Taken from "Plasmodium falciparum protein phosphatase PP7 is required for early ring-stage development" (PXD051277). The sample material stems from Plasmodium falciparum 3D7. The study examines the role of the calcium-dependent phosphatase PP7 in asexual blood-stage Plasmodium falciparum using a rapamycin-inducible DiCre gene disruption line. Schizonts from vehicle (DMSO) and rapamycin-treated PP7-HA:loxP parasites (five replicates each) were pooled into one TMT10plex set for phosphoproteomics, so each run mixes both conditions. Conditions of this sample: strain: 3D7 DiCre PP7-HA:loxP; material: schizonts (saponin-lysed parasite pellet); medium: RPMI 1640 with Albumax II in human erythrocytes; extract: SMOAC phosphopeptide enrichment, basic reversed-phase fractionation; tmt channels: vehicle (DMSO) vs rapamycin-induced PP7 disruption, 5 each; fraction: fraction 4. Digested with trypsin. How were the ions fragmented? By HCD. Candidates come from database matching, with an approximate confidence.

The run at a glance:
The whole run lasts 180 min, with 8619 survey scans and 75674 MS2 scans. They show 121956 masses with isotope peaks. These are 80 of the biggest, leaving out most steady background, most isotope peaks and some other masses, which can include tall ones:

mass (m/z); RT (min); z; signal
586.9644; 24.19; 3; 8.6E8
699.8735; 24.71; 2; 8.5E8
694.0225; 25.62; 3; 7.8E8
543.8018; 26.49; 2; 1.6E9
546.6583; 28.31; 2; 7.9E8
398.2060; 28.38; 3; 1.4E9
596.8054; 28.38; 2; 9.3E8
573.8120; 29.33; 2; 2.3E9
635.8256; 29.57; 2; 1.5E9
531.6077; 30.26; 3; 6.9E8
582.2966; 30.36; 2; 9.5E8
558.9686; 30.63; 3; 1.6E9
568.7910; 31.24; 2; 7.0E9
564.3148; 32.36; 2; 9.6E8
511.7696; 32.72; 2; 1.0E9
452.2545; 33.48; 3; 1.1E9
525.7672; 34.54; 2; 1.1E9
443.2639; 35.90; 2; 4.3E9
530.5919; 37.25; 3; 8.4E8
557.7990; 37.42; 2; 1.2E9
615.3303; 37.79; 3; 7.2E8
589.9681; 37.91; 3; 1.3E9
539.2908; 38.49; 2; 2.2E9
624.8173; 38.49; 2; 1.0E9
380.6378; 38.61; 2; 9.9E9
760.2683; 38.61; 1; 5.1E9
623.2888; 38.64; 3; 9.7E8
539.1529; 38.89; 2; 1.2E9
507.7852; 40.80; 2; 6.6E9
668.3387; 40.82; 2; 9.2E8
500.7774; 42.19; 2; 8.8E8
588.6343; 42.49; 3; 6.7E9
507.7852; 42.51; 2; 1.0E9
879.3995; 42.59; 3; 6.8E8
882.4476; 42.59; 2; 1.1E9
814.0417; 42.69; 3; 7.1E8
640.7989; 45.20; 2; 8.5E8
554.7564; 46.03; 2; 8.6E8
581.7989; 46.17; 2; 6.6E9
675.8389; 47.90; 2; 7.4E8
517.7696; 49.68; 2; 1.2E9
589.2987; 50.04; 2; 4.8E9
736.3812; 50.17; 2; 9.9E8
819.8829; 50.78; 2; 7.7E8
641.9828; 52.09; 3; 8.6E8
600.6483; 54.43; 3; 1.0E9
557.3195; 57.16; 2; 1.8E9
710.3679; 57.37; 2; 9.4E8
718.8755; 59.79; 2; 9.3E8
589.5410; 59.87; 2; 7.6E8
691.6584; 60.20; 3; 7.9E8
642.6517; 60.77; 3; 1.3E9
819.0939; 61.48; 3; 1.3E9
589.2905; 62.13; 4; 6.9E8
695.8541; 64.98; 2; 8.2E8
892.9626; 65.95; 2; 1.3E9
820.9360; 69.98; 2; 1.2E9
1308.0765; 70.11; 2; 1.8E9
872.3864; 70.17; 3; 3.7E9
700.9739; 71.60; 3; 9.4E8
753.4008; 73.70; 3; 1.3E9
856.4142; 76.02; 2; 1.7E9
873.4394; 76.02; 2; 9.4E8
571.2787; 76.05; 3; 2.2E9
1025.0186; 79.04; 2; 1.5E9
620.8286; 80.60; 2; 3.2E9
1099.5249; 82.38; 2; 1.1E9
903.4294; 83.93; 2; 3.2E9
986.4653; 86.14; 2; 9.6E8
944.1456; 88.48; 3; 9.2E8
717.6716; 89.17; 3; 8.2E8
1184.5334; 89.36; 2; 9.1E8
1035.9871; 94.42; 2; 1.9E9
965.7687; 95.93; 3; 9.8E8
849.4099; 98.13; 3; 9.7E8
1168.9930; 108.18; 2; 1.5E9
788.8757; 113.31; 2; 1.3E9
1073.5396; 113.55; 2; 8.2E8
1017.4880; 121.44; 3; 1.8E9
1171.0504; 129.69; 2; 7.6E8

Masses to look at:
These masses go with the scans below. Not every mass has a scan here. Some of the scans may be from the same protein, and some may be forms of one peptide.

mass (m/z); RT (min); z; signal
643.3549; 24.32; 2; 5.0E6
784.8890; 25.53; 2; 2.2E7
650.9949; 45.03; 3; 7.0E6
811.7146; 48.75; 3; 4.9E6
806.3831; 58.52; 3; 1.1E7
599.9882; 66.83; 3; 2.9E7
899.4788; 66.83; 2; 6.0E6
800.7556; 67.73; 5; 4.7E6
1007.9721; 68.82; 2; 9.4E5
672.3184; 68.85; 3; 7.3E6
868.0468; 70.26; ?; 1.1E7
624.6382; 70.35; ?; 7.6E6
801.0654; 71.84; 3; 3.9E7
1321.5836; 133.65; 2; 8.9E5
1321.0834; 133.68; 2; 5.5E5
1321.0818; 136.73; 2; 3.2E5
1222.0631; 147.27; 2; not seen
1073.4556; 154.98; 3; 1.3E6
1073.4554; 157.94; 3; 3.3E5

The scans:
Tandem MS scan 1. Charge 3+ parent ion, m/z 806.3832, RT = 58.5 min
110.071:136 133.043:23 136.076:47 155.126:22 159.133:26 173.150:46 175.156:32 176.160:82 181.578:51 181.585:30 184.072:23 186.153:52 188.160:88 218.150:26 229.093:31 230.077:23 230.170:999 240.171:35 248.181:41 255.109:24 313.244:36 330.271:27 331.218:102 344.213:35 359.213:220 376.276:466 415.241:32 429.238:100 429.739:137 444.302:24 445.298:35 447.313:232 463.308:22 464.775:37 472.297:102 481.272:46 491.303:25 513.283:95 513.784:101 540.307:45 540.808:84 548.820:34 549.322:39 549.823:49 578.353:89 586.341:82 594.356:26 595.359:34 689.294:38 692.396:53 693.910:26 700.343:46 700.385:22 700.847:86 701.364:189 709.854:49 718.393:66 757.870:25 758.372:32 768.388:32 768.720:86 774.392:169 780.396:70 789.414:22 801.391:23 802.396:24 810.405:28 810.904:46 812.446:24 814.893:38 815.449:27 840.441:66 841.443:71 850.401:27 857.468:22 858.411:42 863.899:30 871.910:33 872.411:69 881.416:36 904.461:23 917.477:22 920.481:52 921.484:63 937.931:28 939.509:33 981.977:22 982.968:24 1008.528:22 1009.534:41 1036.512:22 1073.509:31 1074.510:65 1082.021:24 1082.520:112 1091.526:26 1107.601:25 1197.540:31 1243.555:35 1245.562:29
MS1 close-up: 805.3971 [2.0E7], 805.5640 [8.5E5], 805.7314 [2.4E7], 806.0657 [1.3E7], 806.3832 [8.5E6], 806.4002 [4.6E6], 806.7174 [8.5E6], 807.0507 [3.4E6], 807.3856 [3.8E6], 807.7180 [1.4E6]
Proposed sequence: [TMT6plex]-ELNDRVS[Phospho]VC[Carbamidomethyl]DNNNMAK[TMT6plex], secure
From: Uncharacterized protein (PF3D7_1104300, Q8IIV9)
Peak identities:
ion	m/z
intact tag	230.170
y1	376.276
y2	447.313
b1	359.213
b4	701.364
b2	472.297
a1	331.218
b7-98^2 isotope	513.784
b5^2	429.238
b7-98^2	513.283
y3	578.353
b3	586.341
b5-17 isotope	841.443
b5-17	840.441
y4	692.396
y6	920.481
b10-98^2	700.343
b6-17	939.509
a2	444.302
Imm-C(cam)	133.043
b5	857.468
y5-17	789.414

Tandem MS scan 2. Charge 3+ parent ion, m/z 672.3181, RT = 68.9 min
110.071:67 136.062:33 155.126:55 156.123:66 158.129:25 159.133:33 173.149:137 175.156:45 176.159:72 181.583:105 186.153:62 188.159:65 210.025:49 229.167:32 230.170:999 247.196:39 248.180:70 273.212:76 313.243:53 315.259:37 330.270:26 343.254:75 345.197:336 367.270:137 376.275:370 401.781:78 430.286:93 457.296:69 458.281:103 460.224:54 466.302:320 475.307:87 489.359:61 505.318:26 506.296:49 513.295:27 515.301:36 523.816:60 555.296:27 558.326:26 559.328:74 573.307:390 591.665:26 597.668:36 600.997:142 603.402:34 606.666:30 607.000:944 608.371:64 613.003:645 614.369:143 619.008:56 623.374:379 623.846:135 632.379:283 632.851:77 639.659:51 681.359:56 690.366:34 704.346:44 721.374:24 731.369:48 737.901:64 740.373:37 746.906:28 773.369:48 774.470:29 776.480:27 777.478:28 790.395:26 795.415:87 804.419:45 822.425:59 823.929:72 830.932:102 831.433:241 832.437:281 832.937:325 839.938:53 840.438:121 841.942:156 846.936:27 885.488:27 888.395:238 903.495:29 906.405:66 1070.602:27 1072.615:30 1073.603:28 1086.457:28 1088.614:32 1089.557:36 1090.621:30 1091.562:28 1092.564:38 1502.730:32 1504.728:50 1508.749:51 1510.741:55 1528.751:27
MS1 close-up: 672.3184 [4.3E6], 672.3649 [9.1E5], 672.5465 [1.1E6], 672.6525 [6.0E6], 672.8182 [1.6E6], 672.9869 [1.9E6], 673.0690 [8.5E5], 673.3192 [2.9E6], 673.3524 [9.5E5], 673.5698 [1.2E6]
Proposed sequence: [TMT6plex]-DIDMS[Phospho]DES[Phospho]K[TMT6plex]K[TMT6plex], secure
From: Uncharacterized protein (PF3D7_1104300, Q8IIV9)
Peak identities:
ion	m/z
intact tag	230.170
b3	573.307
y1	376.275
b1	345.197
y4-98^2	466.302
b6-98	888.395
y2^2	367.270
b2	458.281
a2	430.286
y3-98^2	401.781
y5-98^2	523.816
parent-98^3	639.659
b5-98	773.369
b4	704.346
b3-18	555.296

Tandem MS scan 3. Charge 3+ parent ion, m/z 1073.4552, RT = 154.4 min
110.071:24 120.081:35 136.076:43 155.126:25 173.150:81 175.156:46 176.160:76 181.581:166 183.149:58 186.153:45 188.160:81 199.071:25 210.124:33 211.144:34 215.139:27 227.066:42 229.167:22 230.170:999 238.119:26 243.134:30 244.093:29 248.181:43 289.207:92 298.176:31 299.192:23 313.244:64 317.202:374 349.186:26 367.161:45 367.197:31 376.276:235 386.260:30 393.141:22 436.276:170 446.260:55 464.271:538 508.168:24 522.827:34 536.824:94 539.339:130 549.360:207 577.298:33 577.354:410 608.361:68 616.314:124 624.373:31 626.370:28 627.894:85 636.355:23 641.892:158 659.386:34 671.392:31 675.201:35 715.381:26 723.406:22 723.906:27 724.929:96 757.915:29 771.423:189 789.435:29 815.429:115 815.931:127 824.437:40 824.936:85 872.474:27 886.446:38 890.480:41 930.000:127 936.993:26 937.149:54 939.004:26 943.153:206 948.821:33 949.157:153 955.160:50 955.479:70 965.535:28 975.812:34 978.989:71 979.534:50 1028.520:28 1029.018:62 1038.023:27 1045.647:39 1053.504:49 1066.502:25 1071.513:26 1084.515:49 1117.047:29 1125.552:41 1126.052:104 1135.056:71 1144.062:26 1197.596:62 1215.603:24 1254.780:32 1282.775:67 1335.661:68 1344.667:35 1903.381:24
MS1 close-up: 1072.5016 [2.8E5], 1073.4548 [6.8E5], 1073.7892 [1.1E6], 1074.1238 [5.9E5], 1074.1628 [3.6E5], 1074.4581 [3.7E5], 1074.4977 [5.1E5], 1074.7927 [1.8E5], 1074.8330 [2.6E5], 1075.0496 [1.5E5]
Proposed sequence: [TMT6plex]-SFIPSEK[TMT6plex]S[Phospho]ES[Phospho]DIES[Phospho]DYS[Phospho]YK[TMT6plex], probable
From: Uncharacterized protein (PF3D7_1104300, Q8IIV9)
Peak identities:
ion	m/z
intact tag	230.170
b2	464.271
b3	577.354
b1	317.202
y1	376.276
a3	549.360
y4-98	771.423
a2	436.276
y2	539.339
a1	289.207
y3-98	608.361
b2-18	446.260
Imm-Y	136.076
b6	890.480
y5-98	886.446
Imm-F	120.081
internal-PSEK[TMT6plex]	671.392
internal-IPS	298.176
b7^2	624.373
b6-18	872.474
b9-98^2 isotope	723.906
b9-98^2	723.406

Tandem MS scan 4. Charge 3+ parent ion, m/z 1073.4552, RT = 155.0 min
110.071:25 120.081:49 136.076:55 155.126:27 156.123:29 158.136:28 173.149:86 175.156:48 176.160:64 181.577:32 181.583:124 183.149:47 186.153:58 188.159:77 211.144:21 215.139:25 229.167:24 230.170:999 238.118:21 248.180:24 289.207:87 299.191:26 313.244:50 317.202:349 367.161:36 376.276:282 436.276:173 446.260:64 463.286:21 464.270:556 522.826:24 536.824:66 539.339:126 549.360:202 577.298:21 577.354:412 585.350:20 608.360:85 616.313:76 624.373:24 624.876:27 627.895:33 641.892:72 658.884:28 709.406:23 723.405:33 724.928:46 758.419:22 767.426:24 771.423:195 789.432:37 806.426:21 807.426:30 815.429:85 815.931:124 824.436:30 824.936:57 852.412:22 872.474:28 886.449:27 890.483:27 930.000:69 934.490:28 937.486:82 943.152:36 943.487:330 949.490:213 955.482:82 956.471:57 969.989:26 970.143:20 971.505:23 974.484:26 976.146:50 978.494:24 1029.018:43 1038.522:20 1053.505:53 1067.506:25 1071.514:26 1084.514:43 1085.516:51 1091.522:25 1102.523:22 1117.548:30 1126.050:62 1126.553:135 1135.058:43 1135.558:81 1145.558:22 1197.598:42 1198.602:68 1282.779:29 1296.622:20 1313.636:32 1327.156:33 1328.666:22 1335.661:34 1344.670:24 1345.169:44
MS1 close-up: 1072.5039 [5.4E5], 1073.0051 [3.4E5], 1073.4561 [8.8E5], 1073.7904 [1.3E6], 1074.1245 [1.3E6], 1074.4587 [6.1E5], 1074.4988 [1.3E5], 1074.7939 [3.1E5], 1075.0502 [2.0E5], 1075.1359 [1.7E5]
Same precursor as scan 3. The peaks in common include that scan's b1, b2, b3, b6, b7^2, y1 and y2.
Proposed sequence: [TMT6plex]-SFIPSEK[TMT6plex]S[Phospho]ES[Phospho]DIES[Phospho]DYS[Phospho]YK[TMT6plex], probable
From: Uncharacterized protein (PF3D7_1104300, Q8IIV9)
Peak identities:
ion	m/z
intact tag	230.170
b2	464.270
b3	577.354
b1	317.202
y1	376.276
a3	549.360
y4-98	771.423
a2	436.276
y2	539.339
a1	289.207
y3-98	608.360
b2-18	446.260
Imm-Y	136.076
Imm-F	120.081
b9-98^2	723.405
b6-18	872.474
b8-98^2	658.884
b6	890.483
b7^2 isotope	624.876
y5-98	886.449
b7^2	624.373

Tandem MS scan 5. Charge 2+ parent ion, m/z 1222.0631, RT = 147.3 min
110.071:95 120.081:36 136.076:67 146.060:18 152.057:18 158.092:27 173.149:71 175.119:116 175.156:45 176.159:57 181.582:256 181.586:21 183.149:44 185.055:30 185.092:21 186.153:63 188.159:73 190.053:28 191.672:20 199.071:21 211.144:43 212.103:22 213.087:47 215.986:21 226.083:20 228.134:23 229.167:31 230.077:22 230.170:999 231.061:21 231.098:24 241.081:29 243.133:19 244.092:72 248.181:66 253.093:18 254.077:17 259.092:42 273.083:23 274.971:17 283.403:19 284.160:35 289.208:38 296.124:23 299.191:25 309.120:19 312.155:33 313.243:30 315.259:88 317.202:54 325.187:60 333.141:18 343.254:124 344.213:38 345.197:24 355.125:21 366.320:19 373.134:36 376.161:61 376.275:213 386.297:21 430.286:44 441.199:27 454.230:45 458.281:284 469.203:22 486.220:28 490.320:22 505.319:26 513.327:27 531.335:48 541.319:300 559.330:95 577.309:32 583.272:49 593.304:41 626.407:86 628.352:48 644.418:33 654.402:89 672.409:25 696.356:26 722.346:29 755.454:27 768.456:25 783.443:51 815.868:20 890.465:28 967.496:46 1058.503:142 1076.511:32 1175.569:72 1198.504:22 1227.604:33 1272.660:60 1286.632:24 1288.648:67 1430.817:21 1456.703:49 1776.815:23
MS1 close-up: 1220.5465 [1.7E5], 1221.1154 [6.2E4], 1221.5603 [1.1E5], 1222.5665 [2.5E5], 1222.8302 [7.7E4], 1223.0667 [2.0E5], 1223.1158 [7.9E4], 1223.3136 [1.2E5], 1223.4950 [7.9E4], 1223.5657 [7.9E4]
Proposed sequence: [TMT6plex]-DIPVNPM[Oxidation]C[Carbamidomethyl]IY[Phospho]RS[Phospho]SEK[TMT6plex], outside chance; or [TMT6plex]-DIPVNPM[Oxidation]C[Carbamidomethyl]IY[Phospho]RSS[Phospho]EK[TMT6plex], outside chance; or [TMT6plex]-DIPVNPM[Oxidation]C[Carbamidomethyl]IYRS[Phospho]S[Phospho]EK[TMT6plex], outside chance
From: Antithrombin-III (SERPINC1, P41361, Bos taurus), a common contaminant, if the peptide is right
Peak identities (top candidate):
ion	m/z
intact tag	230.170
b2	458.281
y1	376.275
b4	654.402
a4	626.407
Imm-Y	136.076
a1	317.202
a2	430.286
y2	505.319
b1	345.197

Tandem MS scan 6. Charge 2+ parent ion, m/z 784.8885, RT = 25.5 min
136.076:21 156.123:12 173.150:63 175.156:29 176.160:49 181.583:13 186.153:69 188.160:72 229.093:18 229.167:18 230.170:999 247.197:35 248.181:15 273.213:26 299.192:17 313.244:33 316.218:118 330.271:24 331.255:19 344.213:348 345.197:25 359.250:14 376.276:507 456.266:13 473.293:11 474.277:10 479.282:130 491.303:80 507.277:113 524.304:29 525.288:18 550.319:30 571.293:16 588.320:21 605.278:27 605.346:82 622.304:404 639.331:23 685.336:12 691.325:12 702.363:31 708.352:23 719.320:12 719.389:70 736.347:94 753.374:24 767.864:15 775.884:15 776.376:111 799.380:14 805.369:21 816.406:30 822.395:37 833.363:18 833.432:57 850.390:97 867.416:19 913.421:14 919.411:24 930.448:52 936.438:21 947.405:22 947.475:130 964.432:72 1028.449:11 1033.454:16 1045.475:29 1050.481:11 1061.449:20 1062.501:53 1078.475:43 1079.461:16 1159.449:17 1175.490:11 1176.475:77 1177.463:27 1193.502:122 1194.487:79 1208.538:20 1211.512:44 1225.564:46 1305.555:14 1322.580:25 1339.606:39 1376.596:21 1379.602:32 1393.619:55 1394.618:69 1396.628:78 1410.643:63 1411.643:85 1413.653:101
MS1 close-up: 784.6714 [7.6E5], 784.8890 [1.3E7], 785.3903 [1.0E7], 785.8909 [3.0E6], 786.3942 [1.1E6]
Proposed sequence: [TMT6plex]-NYDNNNNDK[TMT6plex], secure
From: Uncharacterized protein (PF3D7_1104300, Q8IIV9)
Peak identities:
ion	m/z
intact tag	230.170
y1	376.276
b3	622.304
b1	344.213
a2	479.282
y6	947.475
b8	1193.502
a1	316.218
b2	507.277
parent-17^2	776.376
b5	850.390
b4	736.347
y3	605.346
y2	491.303
b8-17	1176.475
b6	964.432
y4	719.389
y5	833.432
y7	1062.501
y6-17	930.448
y8	1225.564
b7	1078.475
a5	822.395
y4-17	702.363
y5-17	816.406
y7-17	1045.475
b3-17	605.278
a4	708.352
b6-17	947.405
a6	936.438
Imm-Y	136.076
y3-17	588.320
y8-17	1208.538
b7-17	1061.449
b5-17	833.363
internal-NN	229.093
parent-18^2	775.884
y1-17	359.250
b4-17	719.320
y2-18	473.293
a7	1050.481
b8-18	1175.490
y2-17	474.277

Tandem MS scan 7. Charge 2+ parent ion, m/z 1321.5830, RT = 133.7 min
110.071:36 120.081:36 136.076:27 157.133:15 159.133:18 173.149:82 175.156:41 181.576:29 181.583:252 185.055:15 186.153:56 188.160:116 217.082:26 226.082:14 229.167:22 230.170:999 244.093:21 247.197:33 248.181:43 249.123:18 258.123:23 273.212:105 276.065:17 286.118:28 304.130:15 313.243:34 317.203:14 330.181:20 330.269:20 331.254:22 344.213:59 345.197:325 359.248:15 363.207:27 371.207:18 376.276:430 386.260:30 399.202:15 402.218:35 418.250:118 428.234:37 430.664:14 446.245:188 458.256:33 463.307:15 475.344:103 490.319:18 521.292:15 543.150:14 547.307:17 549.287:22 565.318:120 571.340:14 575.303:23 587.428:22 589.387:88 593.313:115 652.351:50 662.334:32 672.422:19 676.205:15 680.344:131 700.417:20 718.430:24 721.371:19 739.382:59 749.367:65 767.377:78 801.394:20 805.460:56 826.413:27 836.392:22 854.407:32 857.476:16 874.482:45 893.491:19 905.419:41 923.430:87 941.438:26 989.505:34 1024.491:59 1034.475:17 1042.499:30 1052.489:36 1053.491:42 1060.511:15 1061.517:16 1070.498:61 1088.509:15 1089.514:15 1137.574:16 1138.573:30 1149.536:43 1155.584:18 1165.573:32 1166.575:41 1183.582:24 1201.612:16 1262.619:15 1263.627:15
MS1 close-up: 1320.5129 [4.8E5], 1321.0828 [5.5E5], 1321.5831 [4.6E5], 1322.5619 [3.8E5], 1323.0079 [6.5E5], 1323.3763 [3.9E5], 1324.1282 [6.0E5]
Proposed sequence: [TMT6plex]-DTFSSSS[Phospho]FLIC[Carbamidomethyl]DS[Phospho]SENVK[TMT6plex] picked at isotope +1, probable; or [TMT6plex]-DTFSSS[Phospho]SFLIC[Carbamidomethyl]DS[Phospho]SENVK[TMT6plex] picked at isotope +1, outside chance
From: Uncharacterized protein (PF3D7_1104300, Q8IIV9)
Peak identities (top candidate):
ion	m/z
intact tag	230.170
y1	376.276
b1	345.197
b2	446.245
b4	680.344
a3	565.318
a2	418.250
b3	593.313
y2	475.344
y3	589.387
b7-98	923.430
b5	767.377
b5-18	749.367
b8-98	1070.498
a5	739.382
y5	805.460
a4	652.351
y6-98	874.482
y8-98	1149.536
b2-18	428.234
Imm-F	120.081
y7-98	989.505
b4-18	662.334
b6	854.407
a6	826.413
internal-SE	217.082
b9-98	1183.582
y4	718.430
b3-18	575.303
b6-18	836.392
internal-EN	244.093
y4-18	700.417
internal-TF	249.123
internal-C[Carbamidomethyl]D	276.065
y9-98 isotope	1263.627
y1-17	359.248
y9-98	1262.619
internal-EN-18	226.082
a1	317.203

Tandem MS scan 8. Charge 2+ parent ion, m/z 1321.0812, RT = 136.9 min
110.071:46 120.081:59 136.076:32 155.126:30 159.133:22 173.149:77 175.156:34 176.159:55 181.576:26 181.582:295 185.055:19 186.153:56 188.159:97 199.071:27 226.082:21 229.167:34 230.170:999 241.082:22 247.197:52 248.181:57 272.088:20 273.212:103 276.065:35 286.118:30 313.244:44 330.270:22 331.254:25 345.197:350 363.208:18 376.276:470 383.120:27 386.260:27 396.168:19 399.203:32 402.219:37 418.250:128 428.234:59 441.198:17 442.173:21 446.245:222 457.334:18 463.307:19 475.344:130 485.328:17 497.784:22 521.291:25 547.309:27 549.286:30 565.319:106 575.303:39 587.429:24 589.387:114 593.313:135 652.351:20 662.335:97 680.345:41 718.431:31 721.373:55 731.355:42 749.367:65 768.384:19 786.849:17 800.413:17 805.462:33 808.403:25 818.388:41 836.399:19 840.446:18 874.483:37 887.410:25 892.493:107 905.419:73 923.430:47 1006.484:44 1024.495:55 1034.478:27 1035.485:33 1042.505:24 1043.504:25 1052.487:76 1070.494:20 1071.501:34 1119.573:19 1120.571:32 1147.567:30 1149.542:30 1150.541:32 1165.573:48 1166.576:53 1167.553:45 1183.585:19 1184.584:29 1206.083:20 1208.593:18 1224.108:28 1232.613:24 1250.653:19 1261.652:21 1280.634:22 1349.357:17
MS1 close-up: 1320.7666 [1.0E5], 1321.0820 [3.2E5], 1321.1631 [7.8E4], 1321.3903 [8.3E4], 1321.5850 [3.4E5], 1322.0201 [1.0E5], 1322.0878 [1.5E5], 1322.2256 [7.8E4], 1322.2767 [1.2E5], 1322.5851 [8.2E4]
Proposed sequence: [TMT6plex]-DTFSS[Phospho]SS[Phospho]FLIC[Carbamidomethyl]DSSENVK[TMT6plex], uncertain; or [TMT6plex]-DTFSSS[Phospho]S[Phospho]FLIC[Carbamidomethyl]DSSENVK[TMT6plex], outside chance; or [TMT6plex]-DTFSS[Phospho]SSFLIC[Carbamidomethyl]DS[Phospho]SENVK[TMT6plex], outside chance
From: Uncharacterized protein (PF3D7_1104300, Q8IIV9)
Peak identities (top candidate):
ion	m/z
intact tag	230.170
y1	376.276
b1	345.197
b2	446.245
b3	593.313
y2	475.344
a2	418.250
y3	589.387
y6	892.493
a3	565.319
b4-18	662.335
b5-98	749.367
Imm-F	120.081
b2-18	428.234
y8	1167.553
b4	680.345
b3-18	575.303
y6-18	874.483
y5	805.462
y8-18 isotope	1150.541
y4	718.431
y8-18	1149.542
y9	1280.634
a4	652.351
b6-98	836.399
y2-18	457.334

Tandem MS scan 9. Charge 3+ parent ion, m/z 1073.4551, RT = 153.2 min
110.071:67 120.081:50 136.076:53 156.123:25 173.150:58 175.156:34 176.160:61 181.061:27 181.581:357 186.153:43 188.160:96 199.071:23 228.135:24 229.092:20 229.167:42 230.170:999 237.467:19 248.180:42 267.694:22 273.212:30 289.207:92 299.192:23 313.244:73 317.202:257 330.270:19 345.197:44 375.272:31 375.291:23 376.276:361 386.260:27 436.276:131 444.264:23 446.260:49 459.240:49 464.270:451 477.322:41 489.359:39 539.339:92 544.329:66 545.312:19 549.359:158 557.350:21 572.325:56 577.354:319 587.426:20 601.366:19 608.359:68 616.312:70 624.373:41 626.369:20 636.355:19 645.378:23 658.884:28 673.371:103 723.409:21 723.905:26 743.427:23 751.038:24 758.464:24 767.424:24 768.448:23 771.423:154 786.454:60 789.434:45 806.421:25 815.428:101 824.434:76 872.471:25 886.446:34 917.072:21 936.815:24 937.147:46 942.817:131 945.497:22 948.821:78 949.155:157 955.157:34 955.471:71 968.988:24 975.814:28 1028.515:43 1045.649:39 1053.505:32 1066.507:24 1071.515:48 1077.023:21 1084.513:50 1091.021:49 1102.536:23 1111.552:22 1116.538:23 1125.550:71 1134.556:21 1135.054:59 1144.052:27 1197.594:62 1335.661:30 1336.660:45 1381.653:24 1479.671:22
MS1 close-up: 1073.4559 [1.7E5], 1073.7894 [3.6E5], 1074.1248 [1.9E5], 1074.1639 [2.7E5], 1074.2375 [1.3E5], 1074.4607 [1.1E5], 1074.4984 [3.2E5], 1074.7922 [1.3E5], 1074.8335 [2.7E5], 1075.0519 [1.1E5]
Proposed sequence: [TMT6plex]-SFIPSEK[TMT6plex]S[Phospho]ES[Phospho]DIES[Phospho]DYS[Phospho]YK[TMT6plex], outside chance; or [TMT6plex]-SFIPS[Phospho]EK[TMT6plex]SES[Phospho]DIES[Phospho]DYS[Phospho]YK[TMT6plex], outside chance; or [TMT6plex]-SFIPS[Phospho]EK[TMT6plex]S[Phospho]ES[Phospho]DIES[Phospho]DYSYK[TMT6plex], outside chance
From: Uncharacterized protein (PF3D7_1104300, Q8IIV9), if the peptide is right
Peak identities (top candidate):
ion	m/z
intact tag	230.170
b2	464.270
y1	376.276
b3	577.354
b1	317.202
a3	549.359
y4-98	771.423
a2	436.276
a1	289.207
y2	539.339
y3-98	608.359
Imm-Y	136.076
Imm-F	120.081
b2-18	446.260
b7^2	624.373
y5-98	886.446
b8-98^2	658.884
b9-98^2 isotope	723.905
b6-18	872.471
b5-18	743.427
b9-98^2	723.409

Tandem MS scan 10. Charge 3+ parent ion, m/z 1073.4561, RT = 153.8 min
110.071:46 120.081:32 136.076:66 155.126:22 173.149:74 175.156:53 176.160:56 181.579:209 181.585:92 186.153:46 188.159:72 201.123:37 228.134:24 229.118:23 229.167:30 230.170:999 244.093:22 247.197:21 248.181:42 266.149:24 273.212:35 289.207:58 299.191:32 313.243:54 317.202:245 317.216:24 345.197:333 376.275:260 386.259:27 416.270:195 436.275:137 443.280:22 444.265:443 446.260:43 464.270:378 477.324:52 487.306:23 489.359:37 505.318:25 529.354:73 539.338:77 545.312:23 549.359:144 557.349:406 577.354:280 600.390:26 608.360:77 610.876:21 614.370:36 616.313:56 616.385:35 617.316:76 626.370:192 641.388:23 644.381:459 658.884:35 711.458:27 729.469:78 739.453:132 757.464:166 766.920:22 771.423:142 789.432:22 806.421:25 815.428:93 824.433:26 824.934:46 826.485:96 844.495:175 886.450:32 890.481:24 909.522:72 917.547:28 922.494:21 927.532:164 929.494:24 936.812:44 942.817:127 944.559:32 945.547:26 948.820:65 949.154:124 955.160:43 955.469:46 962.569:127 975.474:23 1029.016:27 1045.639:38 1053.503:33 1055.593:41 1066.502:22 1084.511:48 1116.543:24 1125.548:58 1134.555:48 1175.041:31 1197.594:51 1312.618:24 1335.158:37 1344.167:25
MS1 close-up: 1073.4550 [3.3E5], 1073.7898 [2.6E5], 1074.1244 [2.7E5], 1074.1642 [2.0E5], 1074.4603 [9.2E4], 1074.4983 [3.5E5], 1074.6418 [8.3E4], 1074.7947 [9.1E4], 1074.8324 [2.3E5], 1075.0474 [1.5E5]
Same precursor as scan 3. Shared peaks include scan 3's b1, b2, b3, b6, y1 and y2.
Proposed sequence: [TMT6plex]-SFIPSEK[TMT6plex]S[Phospho]ES[Phospho]DIES[Phospho]DYS[Phospho]YK[TMT6plex], favoured; or [TMT6plex]-SFIPS[Phospho]EK[TMT6plex]SES[Phospho]DIES[Phospho]DYS[Phospho]YK[TMT6plex], outside chance; or [TMT6plex]-SFIPSEK[TMT6plex]S[Phospho]ESDIES[Phospho]DY[Phospho]S[Phospho]YK[TMT6plex], outside chance
From: Uncharacterized protein (PF3D7_1104300, Q8IIV9)
Peak identities (top candidate):
ion	m/z
intact tag	230.170
b2	464.270
b3	577.354
y1	376.275
b1	317.202
a3	549.359
y4-98	771.423
a2	436.275
y2	539.338
y3-98	608.360
Imm-Y	136.076
a1	289.207
b2-18	446.260
b8-98^2	658.884
Imm-F	120.081
y5-98	886.450
b6	890.481

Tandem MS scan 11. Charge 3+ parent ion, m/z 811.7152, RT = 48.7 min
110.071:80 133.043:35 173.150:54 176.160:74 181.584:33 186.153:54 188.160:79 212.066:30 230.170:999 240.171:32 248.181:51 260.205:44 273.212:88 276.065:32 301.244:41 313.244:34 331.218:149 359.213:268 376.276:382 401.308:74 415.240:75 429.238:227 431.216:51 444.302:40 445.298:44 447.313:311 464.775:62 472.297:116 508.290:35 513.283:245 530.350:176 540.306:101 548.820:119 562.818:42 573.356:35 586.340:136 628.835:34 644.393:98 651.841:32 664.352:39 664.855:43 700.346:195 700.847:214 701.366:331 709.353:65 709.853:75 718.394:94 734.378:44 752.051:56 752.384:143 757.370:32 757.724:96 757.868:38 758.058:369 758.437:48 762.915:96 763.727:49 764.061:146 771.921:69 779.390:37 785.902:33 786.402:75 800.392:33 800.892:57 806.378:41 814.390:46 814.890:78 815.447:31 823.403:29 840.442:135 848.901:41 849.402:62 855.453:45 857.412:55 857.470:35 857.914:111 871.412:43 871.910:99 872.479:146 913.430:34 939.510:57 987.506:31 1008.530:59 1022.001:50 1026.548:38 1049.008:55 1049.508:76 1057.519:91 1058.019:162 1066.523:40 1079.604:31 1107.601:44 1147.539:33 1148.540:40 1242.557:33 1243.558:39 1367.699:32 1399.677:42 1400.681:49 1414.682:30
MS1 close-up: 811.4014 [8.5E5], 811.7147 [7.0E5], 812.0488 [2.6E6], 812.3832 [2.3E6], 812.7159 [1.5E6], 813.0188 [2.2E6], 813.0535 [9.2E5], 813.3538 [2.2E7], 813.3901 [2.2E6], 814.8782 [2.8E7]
Against scan 1, the neutral mass is about 16.00 Da heavier. Shared peaks include scan 1's b1, b2, b3, b4, b5, b5^2, y1 and y2.
Proposed sequence: [TMT6plex]-ELNDRVS[Phospho]VC[Carbamidomethyl]DNNNM[Oxidation]AK[TMT6plex], secure
From: Uncharacterized protein (PF3D7_1104300, Q8IIV9)
Peak identities:
ion	m/z
intact tag	230.170
y1	376.276
b4	701.366
y2	447.313
b1	359.213
b7-98^2	513.283
b5^2	429.238
b10-98^2 isotope	700.847
b10-98^2	700.346
y3-64	530.350
a1	331.218
y6-64	872.479
b3	586.340
b5-17	840.442
b2	472.297
y4-64	644.393
b12-98^2 isotope	814.890
b6-17	939.510
b10-98 isotope	1400.681
y5-64	758.437
b12-98^2	814.390
b13-98^2	871.412
b10-98	1399.677
b8-98^2	562.818
y8-64 isotope	1148.540
a2	444.302
b11-98^2 isotope	757.868
b5	857.470
Imm-C(cam)	133.043
y8-64	1147.539
b11-98^2	757.370
y7-64	987.506

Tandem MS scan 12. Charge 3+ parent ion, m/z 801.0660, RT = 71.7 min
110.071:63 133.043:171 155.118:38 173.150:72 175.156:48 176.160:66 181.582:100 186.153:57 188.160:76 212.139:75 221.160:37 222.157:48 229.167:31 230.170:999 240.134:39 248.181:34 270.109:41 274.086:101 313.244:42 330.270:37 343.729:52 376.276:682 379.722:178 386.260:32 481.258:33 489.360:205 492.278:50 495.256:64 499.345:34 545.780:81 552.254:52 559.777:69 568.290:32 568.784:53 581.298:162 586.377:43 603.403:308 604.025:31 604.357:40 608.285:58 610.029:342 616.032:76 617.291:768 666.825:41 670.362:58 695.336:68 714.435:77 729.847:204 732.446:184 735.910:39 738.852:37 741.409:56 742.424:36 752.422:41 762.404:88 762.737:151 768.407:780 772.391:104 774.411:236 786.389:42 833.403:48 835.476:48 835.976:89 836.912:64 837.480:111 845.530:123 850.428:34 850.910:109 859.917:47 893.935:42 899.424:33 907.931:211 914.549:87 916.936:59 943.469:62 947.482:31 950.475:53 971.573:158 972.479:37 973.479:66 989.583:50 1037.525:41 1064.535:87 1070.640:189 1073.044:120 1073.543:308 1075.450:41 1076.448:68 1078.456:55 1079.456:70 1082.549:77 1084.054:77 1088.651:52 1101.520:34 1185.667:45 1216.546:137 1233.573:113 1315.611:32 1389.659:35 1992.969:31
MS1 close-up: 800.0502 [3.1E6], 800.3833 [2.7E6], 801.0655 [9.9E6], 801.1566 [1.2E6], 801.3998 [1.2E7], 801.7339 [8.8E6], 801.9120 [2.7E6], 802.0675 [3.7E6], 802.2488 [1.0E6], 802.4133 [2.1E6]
Proposed sequence: [Acetyl]-AC[Carbamidomethyl]SDK[TMT6plex]REDVGS[Phospho]LENIK[TMT6plex], secure
From: Uncharacterized protein (PF3D7_1104300, Q8IIV9)
Peak identities:
ion	m/z
intact tag	230.170
parent-98^3	768.407
b8^2	617.291
y1	376.276
y3	603.403
b14-98^2	907.931
y2	489.360
b11-98^2	729.847
y8-98	1070.640
y4	732.446
Imm-C(cam)	133.043
y7-98	971.573
b8-17	1216.546
y5	845.530
b8	1233.573
b13-98^2	850.910
b2	274.086
y6-98	914.549
y4-18	714.435
b7^2	559.777
b10^2	695.336
b6^2	495.256
b8-18^2	608.285
b5	833.403
y9-98	1185.667
y3-17	586.377
b12-98^2	786.389
b9^2	666.825
y11-98^2	735.910
b6-17	972.479
b10	1389.659
b7-17	1101.520
b9-17	1315.611

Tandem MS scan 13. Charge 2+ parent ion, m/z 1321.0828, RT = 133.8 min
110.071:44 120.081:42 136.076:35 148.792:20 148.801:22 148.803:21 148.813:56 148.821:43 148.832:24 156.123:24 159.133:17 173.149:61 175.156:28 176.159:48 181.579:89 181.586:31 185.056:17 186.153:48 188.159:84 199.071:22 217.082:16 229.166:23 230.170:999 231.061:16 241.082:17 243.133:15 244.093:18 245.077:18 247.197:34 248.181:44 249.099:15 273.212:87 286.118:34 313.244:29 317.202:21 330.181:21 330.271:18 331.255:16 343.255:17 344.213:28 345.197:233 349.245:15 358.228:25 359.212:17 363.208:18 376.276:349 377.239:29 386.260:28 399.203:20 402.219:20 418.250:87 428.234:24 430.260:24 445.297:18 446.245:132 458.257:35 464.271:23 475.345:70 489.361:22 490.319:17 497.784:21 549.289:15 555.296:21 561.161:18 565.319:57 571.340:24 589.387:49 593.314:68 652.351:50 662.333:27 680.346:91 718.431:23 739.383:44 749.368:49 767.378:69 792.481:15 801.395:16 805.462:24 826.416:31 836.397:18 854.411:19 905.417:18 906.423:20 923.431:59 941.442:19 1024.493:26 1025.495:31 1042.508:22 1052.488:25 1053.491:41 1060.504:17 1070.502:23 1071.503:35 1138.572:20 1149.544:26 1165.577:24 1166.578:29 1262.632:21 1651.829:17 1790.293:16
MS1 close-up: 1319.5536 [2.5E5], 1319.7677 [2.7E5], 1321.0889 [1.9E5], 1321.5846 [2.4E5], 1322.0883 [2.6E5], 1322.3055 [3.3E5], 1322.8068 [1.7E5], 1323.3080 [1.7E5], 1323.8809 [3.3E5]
Proposed sequence: [TMT6plex]-DTFSSSS[Phospho]FLIC[Carbamidomethyl]DS[Phospho]SENVK[TMT6plex], probable
From: Uncharacterized protein (PF3D7_1104300, Q8IIV9)
Peak identities:
ion	m/z
intact tag	230.170
y1	376.276
b1	345.197
b2	446.245
b4	680.346
a2	418.250
y2	475.345
b5	767.378
b3	593.314
b7-98	923.431
a3	565.319
a4	652.351
y3	589.387
b5-18	749.368
a5	739.383
Imm-F	120.081
a6	826.416
b4-18	662.333
y8-98	1149.544
b2-18	428.234
y5	805.462
b8-98	1070.502
y4	718.431
y9-98	1262.632
a1	317.202
b6	854.411
b6-18	836.397

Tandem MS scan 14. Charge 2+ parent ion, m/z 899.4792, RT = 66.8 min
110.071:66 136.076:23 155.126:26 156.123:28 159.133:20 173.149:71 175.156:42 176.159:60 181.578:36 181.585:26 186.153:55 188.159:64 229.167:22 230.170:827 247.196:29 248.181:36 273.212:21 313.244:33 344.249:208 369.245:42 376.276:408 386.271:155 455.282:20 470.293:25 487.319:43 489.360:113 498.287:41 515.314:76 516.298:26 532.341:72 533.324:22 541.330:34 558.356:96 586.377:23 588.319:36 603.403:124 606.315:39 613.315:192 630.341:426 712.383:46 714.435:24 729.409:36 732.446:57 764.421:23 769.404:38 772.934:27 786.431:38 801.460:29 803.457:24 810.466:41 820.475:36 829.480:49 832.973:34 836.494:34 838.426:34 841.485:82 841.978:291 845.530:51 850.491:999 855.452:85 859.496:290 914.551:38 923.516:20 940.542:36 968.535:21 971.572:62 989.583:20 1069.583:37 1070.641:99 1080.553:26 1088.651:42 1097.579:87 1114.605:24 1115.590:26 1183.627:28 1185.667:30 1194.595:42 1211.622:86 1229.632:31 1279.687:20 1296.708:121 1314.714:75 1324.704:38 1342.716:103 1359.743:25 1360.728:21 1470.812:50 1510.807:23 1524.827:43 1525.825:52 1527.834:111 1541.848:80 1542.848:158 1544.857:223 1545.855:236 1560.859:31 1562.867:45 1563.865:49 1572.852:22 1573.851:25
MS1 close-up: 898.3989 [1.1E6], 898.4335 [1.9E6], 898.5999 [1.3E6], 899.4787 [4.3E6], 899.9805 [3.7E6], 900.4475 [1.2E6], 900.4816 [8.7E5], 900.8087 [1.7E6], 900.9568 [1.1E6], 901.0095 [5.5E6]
Compared with scan 12, the neutral mass is about 603.23 Da lighter. Shared peaks include that scan's y1, y2, y3, y4 and y5. Shifted by that mass: that scan's b8 to 630.341 (b3 here), b10 to 786.431 (b5 here).
Proposed sequence: [TMT6plex]-REDVGS[Phospho]LENIK[TMT6plex], secure
From: Uncharacterized protein (PF3D7_1104300, Q8IIV9)
Peak identities:
ion	m/z
parent-98^2	850.491
intact tag	230.170
b3	630.341
y1	376.276
b3-17	613.315
b1	386.271
y3	603.403
y2	489.360
y8-98	1070.641
b8-98	1097.579
b9-98	1211.622
b6-98	855.452
b2	515.314
y10-98	1314.714
y7-98	971.572
y4	732.446
y5	845.530
b4-17	712.383
a2	487.319
b2-17	498.287
b9-98^2	606.315
b5-17	769.404
y6-98	914.551
b10-98	1324.704
b5	786.431
b4	729.409
y9-98	1185.667
y4-18	714.435
y3-17	586.377
b7-98	968.535

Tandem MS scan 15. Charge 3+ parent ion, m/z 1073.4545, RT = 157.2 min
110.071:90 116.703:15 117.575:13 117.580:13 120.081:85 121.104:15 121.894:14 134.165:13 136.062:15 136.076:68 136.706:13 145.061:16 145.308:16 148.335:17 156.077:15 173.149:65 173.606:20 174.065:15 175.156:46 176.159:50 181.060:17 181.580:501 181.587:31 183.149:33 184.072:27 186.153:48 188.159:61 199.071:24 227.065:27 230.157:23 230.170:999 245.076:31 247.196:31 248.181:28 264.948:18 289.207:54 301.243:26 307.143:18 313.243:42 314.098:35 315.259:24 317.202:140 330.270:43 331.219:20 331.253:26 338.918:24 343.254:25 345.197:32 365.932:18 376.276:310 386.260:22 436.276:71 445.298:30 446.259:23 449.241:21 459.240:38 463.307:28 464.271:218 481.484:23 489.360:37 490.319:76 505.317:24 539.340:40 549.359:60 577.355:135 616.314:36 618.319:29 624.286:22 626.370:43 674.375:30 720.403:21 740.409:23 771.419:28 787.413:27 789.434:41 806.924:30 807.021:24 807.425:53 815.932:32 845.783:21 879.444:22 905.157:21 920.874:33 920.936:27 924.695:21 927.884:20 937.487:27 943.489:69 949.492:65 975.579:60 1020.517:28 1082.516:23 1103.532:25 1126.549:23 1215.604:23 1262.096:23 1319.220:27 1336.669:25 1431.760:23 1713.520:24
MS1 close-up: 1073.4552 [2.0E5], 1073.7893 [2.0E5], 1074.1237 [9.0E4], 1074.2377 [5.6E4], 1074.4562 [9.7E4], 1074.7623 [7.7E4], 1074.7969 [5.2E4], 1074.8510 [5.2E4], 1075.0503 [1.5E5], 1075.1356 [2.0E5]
Same precursor as scan 3, but 3 min later. A modification may sit on another residue here, which would move the fragments between the two sites. Recurring here: scan 3's b1, b2, b3, y1 and y2.
Proposed sequence: [TMT6plex]-SFIPS[Phospho]EK[TMT6plex]S[Phospho]ES[Phospho]DIES[Phospho]DYSYK[TMT6plex], probable
From: Uncharacterized protein (PF3D7_1104300, Q8IIV9)
Peak identities:
ion	m/z
intact tag	230.170
y1	376.276
b2	464.271
b1	317.202
b3	577.355
Imm-F	120.081
a2	436.276
Imm-Y	136.076
a3	549.359
a1	289.207
y3	626.370
y4	789.434
y2	539.340
y4-18	771.419
b2-18	446.259
y8-98	1215.604

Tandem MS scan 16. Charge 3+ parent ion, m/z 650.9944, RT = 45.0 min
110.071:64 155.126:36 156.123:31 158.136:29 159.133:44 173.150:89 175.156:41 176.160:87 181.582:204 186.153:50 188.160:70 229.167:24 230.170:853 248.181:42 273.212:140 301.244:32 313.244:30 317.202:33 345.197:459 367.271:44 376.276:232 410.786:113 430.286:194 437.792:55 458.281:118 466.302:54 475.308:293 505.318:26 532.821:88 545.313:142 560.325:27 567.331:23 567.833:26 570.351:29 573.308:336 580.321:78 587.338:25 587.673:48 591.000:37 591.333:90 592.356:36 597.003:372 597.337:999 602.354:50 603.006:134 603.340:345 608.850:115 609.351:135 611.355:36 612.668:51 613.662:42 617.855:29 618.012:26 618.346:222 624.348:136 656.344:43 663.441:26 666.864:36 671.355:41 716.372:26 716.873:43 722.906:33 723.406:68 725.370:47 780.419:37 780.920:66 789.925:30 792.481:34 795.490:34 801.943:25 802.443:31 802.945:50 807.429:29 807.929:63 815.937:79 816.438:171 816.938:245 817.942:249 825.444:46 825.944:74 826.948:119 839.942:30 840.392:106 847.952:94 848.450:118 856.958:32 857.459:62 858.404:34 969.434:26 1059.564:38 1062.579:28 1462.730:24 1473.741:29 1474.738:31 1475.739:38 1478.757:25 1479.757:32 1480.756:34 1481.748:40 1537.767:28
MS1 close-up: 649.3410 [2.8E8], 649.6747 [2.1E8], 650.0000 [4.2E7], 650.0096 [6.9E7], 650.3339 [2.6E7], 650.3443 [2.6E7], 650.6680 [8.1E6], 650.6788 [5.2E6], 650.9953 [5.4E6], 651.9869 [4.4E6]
Compared with scan 2, the neutral mass is about 63.97 Da lighter. Shared peaks include that scan's b1, b2, b3, y1 and y2^2.
Proposed sequence: [TMT6plex]-DIDM[Oxidation]S[Phospho]DESK[TMT6plex]K[TMT6plex], secure
From: Uncharacterized protein (PF3D7_1104300, Q8IIV9)
Peak identities:
ion	m/z
intact tag	230.170
b1	345.197
b3	573.308
y4^2	475.308
y1	376.276
a2	430.286
a3	545.313
b2	458.281
y3^2	410.786
y5^2	532.821
y4-18^2	466.302
y2^2	367.271
b4-64	656.344
a1	317.202
y6-98^2 isotope	567.833
y6-98^2	567.331

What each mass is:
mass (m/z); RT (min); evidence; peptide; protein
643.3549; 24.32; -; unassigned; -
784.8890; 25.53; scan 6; [TMT6plex]-NYDNNNNDK[TMT6plex]; Uncharacterized protein (Q8IIV9)
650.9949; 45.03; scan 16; [TMT6plex]-DIDM[Oxidation]S[Phospho]DESK[TMT6plex]K[TMT6plex]; Uncharacterized protein (Q8IIV9)
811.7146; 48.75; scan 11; [TMT6plex]-ELNDRVS[Phospho]VC[Carbamidomethyl]DNNNM[Oxidation]AK[TMT6plex]; Uncharacterized protein (Q8IIV9)
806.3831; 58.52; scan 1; [TMT6plex]-ELNDRVS[Phospho]VC[Carbamidomethyl]DNNNMAK[TMT6plex]; Uncharacterized protein (Q8IIV9)
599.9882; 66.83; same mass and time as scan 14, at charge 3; [TMT6plex]-REDVGS[Phospho]LENIK[TMT6plex]; Uncharacterized protein (Q8IIV9)
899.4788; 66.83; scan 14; [TMT6plex]-REDVGS[Phospho]LENIK[TMT6plex]; Uncharacterized protein (Q8IIV9)
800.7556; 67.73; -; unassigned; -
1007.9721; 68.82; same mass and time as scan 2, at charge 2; [TMT6plex]-DIDMS[Phospho]DES[Phospho]K[TMT6plex]K[TMT6plex]; Uncharacterized protein (Q8IIV9)
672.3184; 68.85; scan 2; [TMT6plex]-DIDMS[Phospho]DES[Phospho]K[TMT6plex]K[TMT6plex]; Uncharacterized protein (Q8IIV9)
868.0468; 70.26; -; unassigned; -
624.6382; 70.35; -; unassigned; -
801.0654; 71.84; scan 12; [Acetyl]-AC[Carbamidomethyl]SDK[TMT6plex]REDVGS[Phospho]LENIK[TMT6plex]; Uncharacterized protein (Q8IIV9)
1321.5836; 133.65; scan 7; [TMT6plex]-DTFSSSS[Phospho]FLIC[Carbamidomethyl]DS[Phospho]SENVK[TMT6plex] picked at isotope +1 (site uncertain); Uncharacterized protein (Q8IIV9)
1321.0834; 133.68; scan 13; [TMT6plex]-DTFSSSS[Phospho]FLIC[Carbamidomethyl]DS[Phospho]SENVK[TMT6plex]; Uncharacterized protein (Q8IIV9)
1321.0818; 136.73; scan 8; [TMT6plex]-DTFSS[Phospho]SS[Phospho]FLIC[Carbamidomethyl]DSSENVK[TMT6plex] (site uncertain); Uncharacterized protein (Q8IIV9)
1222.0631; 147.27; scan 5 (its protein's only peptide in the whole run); [TMT6plex]-DIPVNPM[Oxidation]C[Carbamidomethyl]IY[Phospho]RS[Phospho]SEK[TMT6plex] (only a guess); SERPINC1 of Bos taurus, a contaminant, if the peptide is right (rests on one peptide)
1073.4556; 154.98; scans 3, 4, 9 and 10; [TMT6plex]-SFIPSEK[TMT6plex]S[Phospho]ES[Phospho]DIES[Phospho]DYS[Phospho]YK[TMT6plex]; Uncharacterized protein (Q8IIV9)
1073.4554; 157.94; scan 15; [TMT6plex]-SFIPS[Phospho]EK[TMT6plex]S[Phospho]ES[Phospho]DIES[Phospho]DYSYK[TMT6plex]; Uncharacterized protein (Q8IIV9)

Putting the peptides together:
- Scans 1, 2, 3, 4, 6, 7, 8, 10, 11, 12, 13, 14, 15 and 16: 7 peptides of Uncharacterized protein (PF3D7_1104300, Q8IIV9). These scans cover residues 2-17, 610-637, 830-839, 846-863 and 905-920 of its 1141 residues. Scan 9 may belong here too.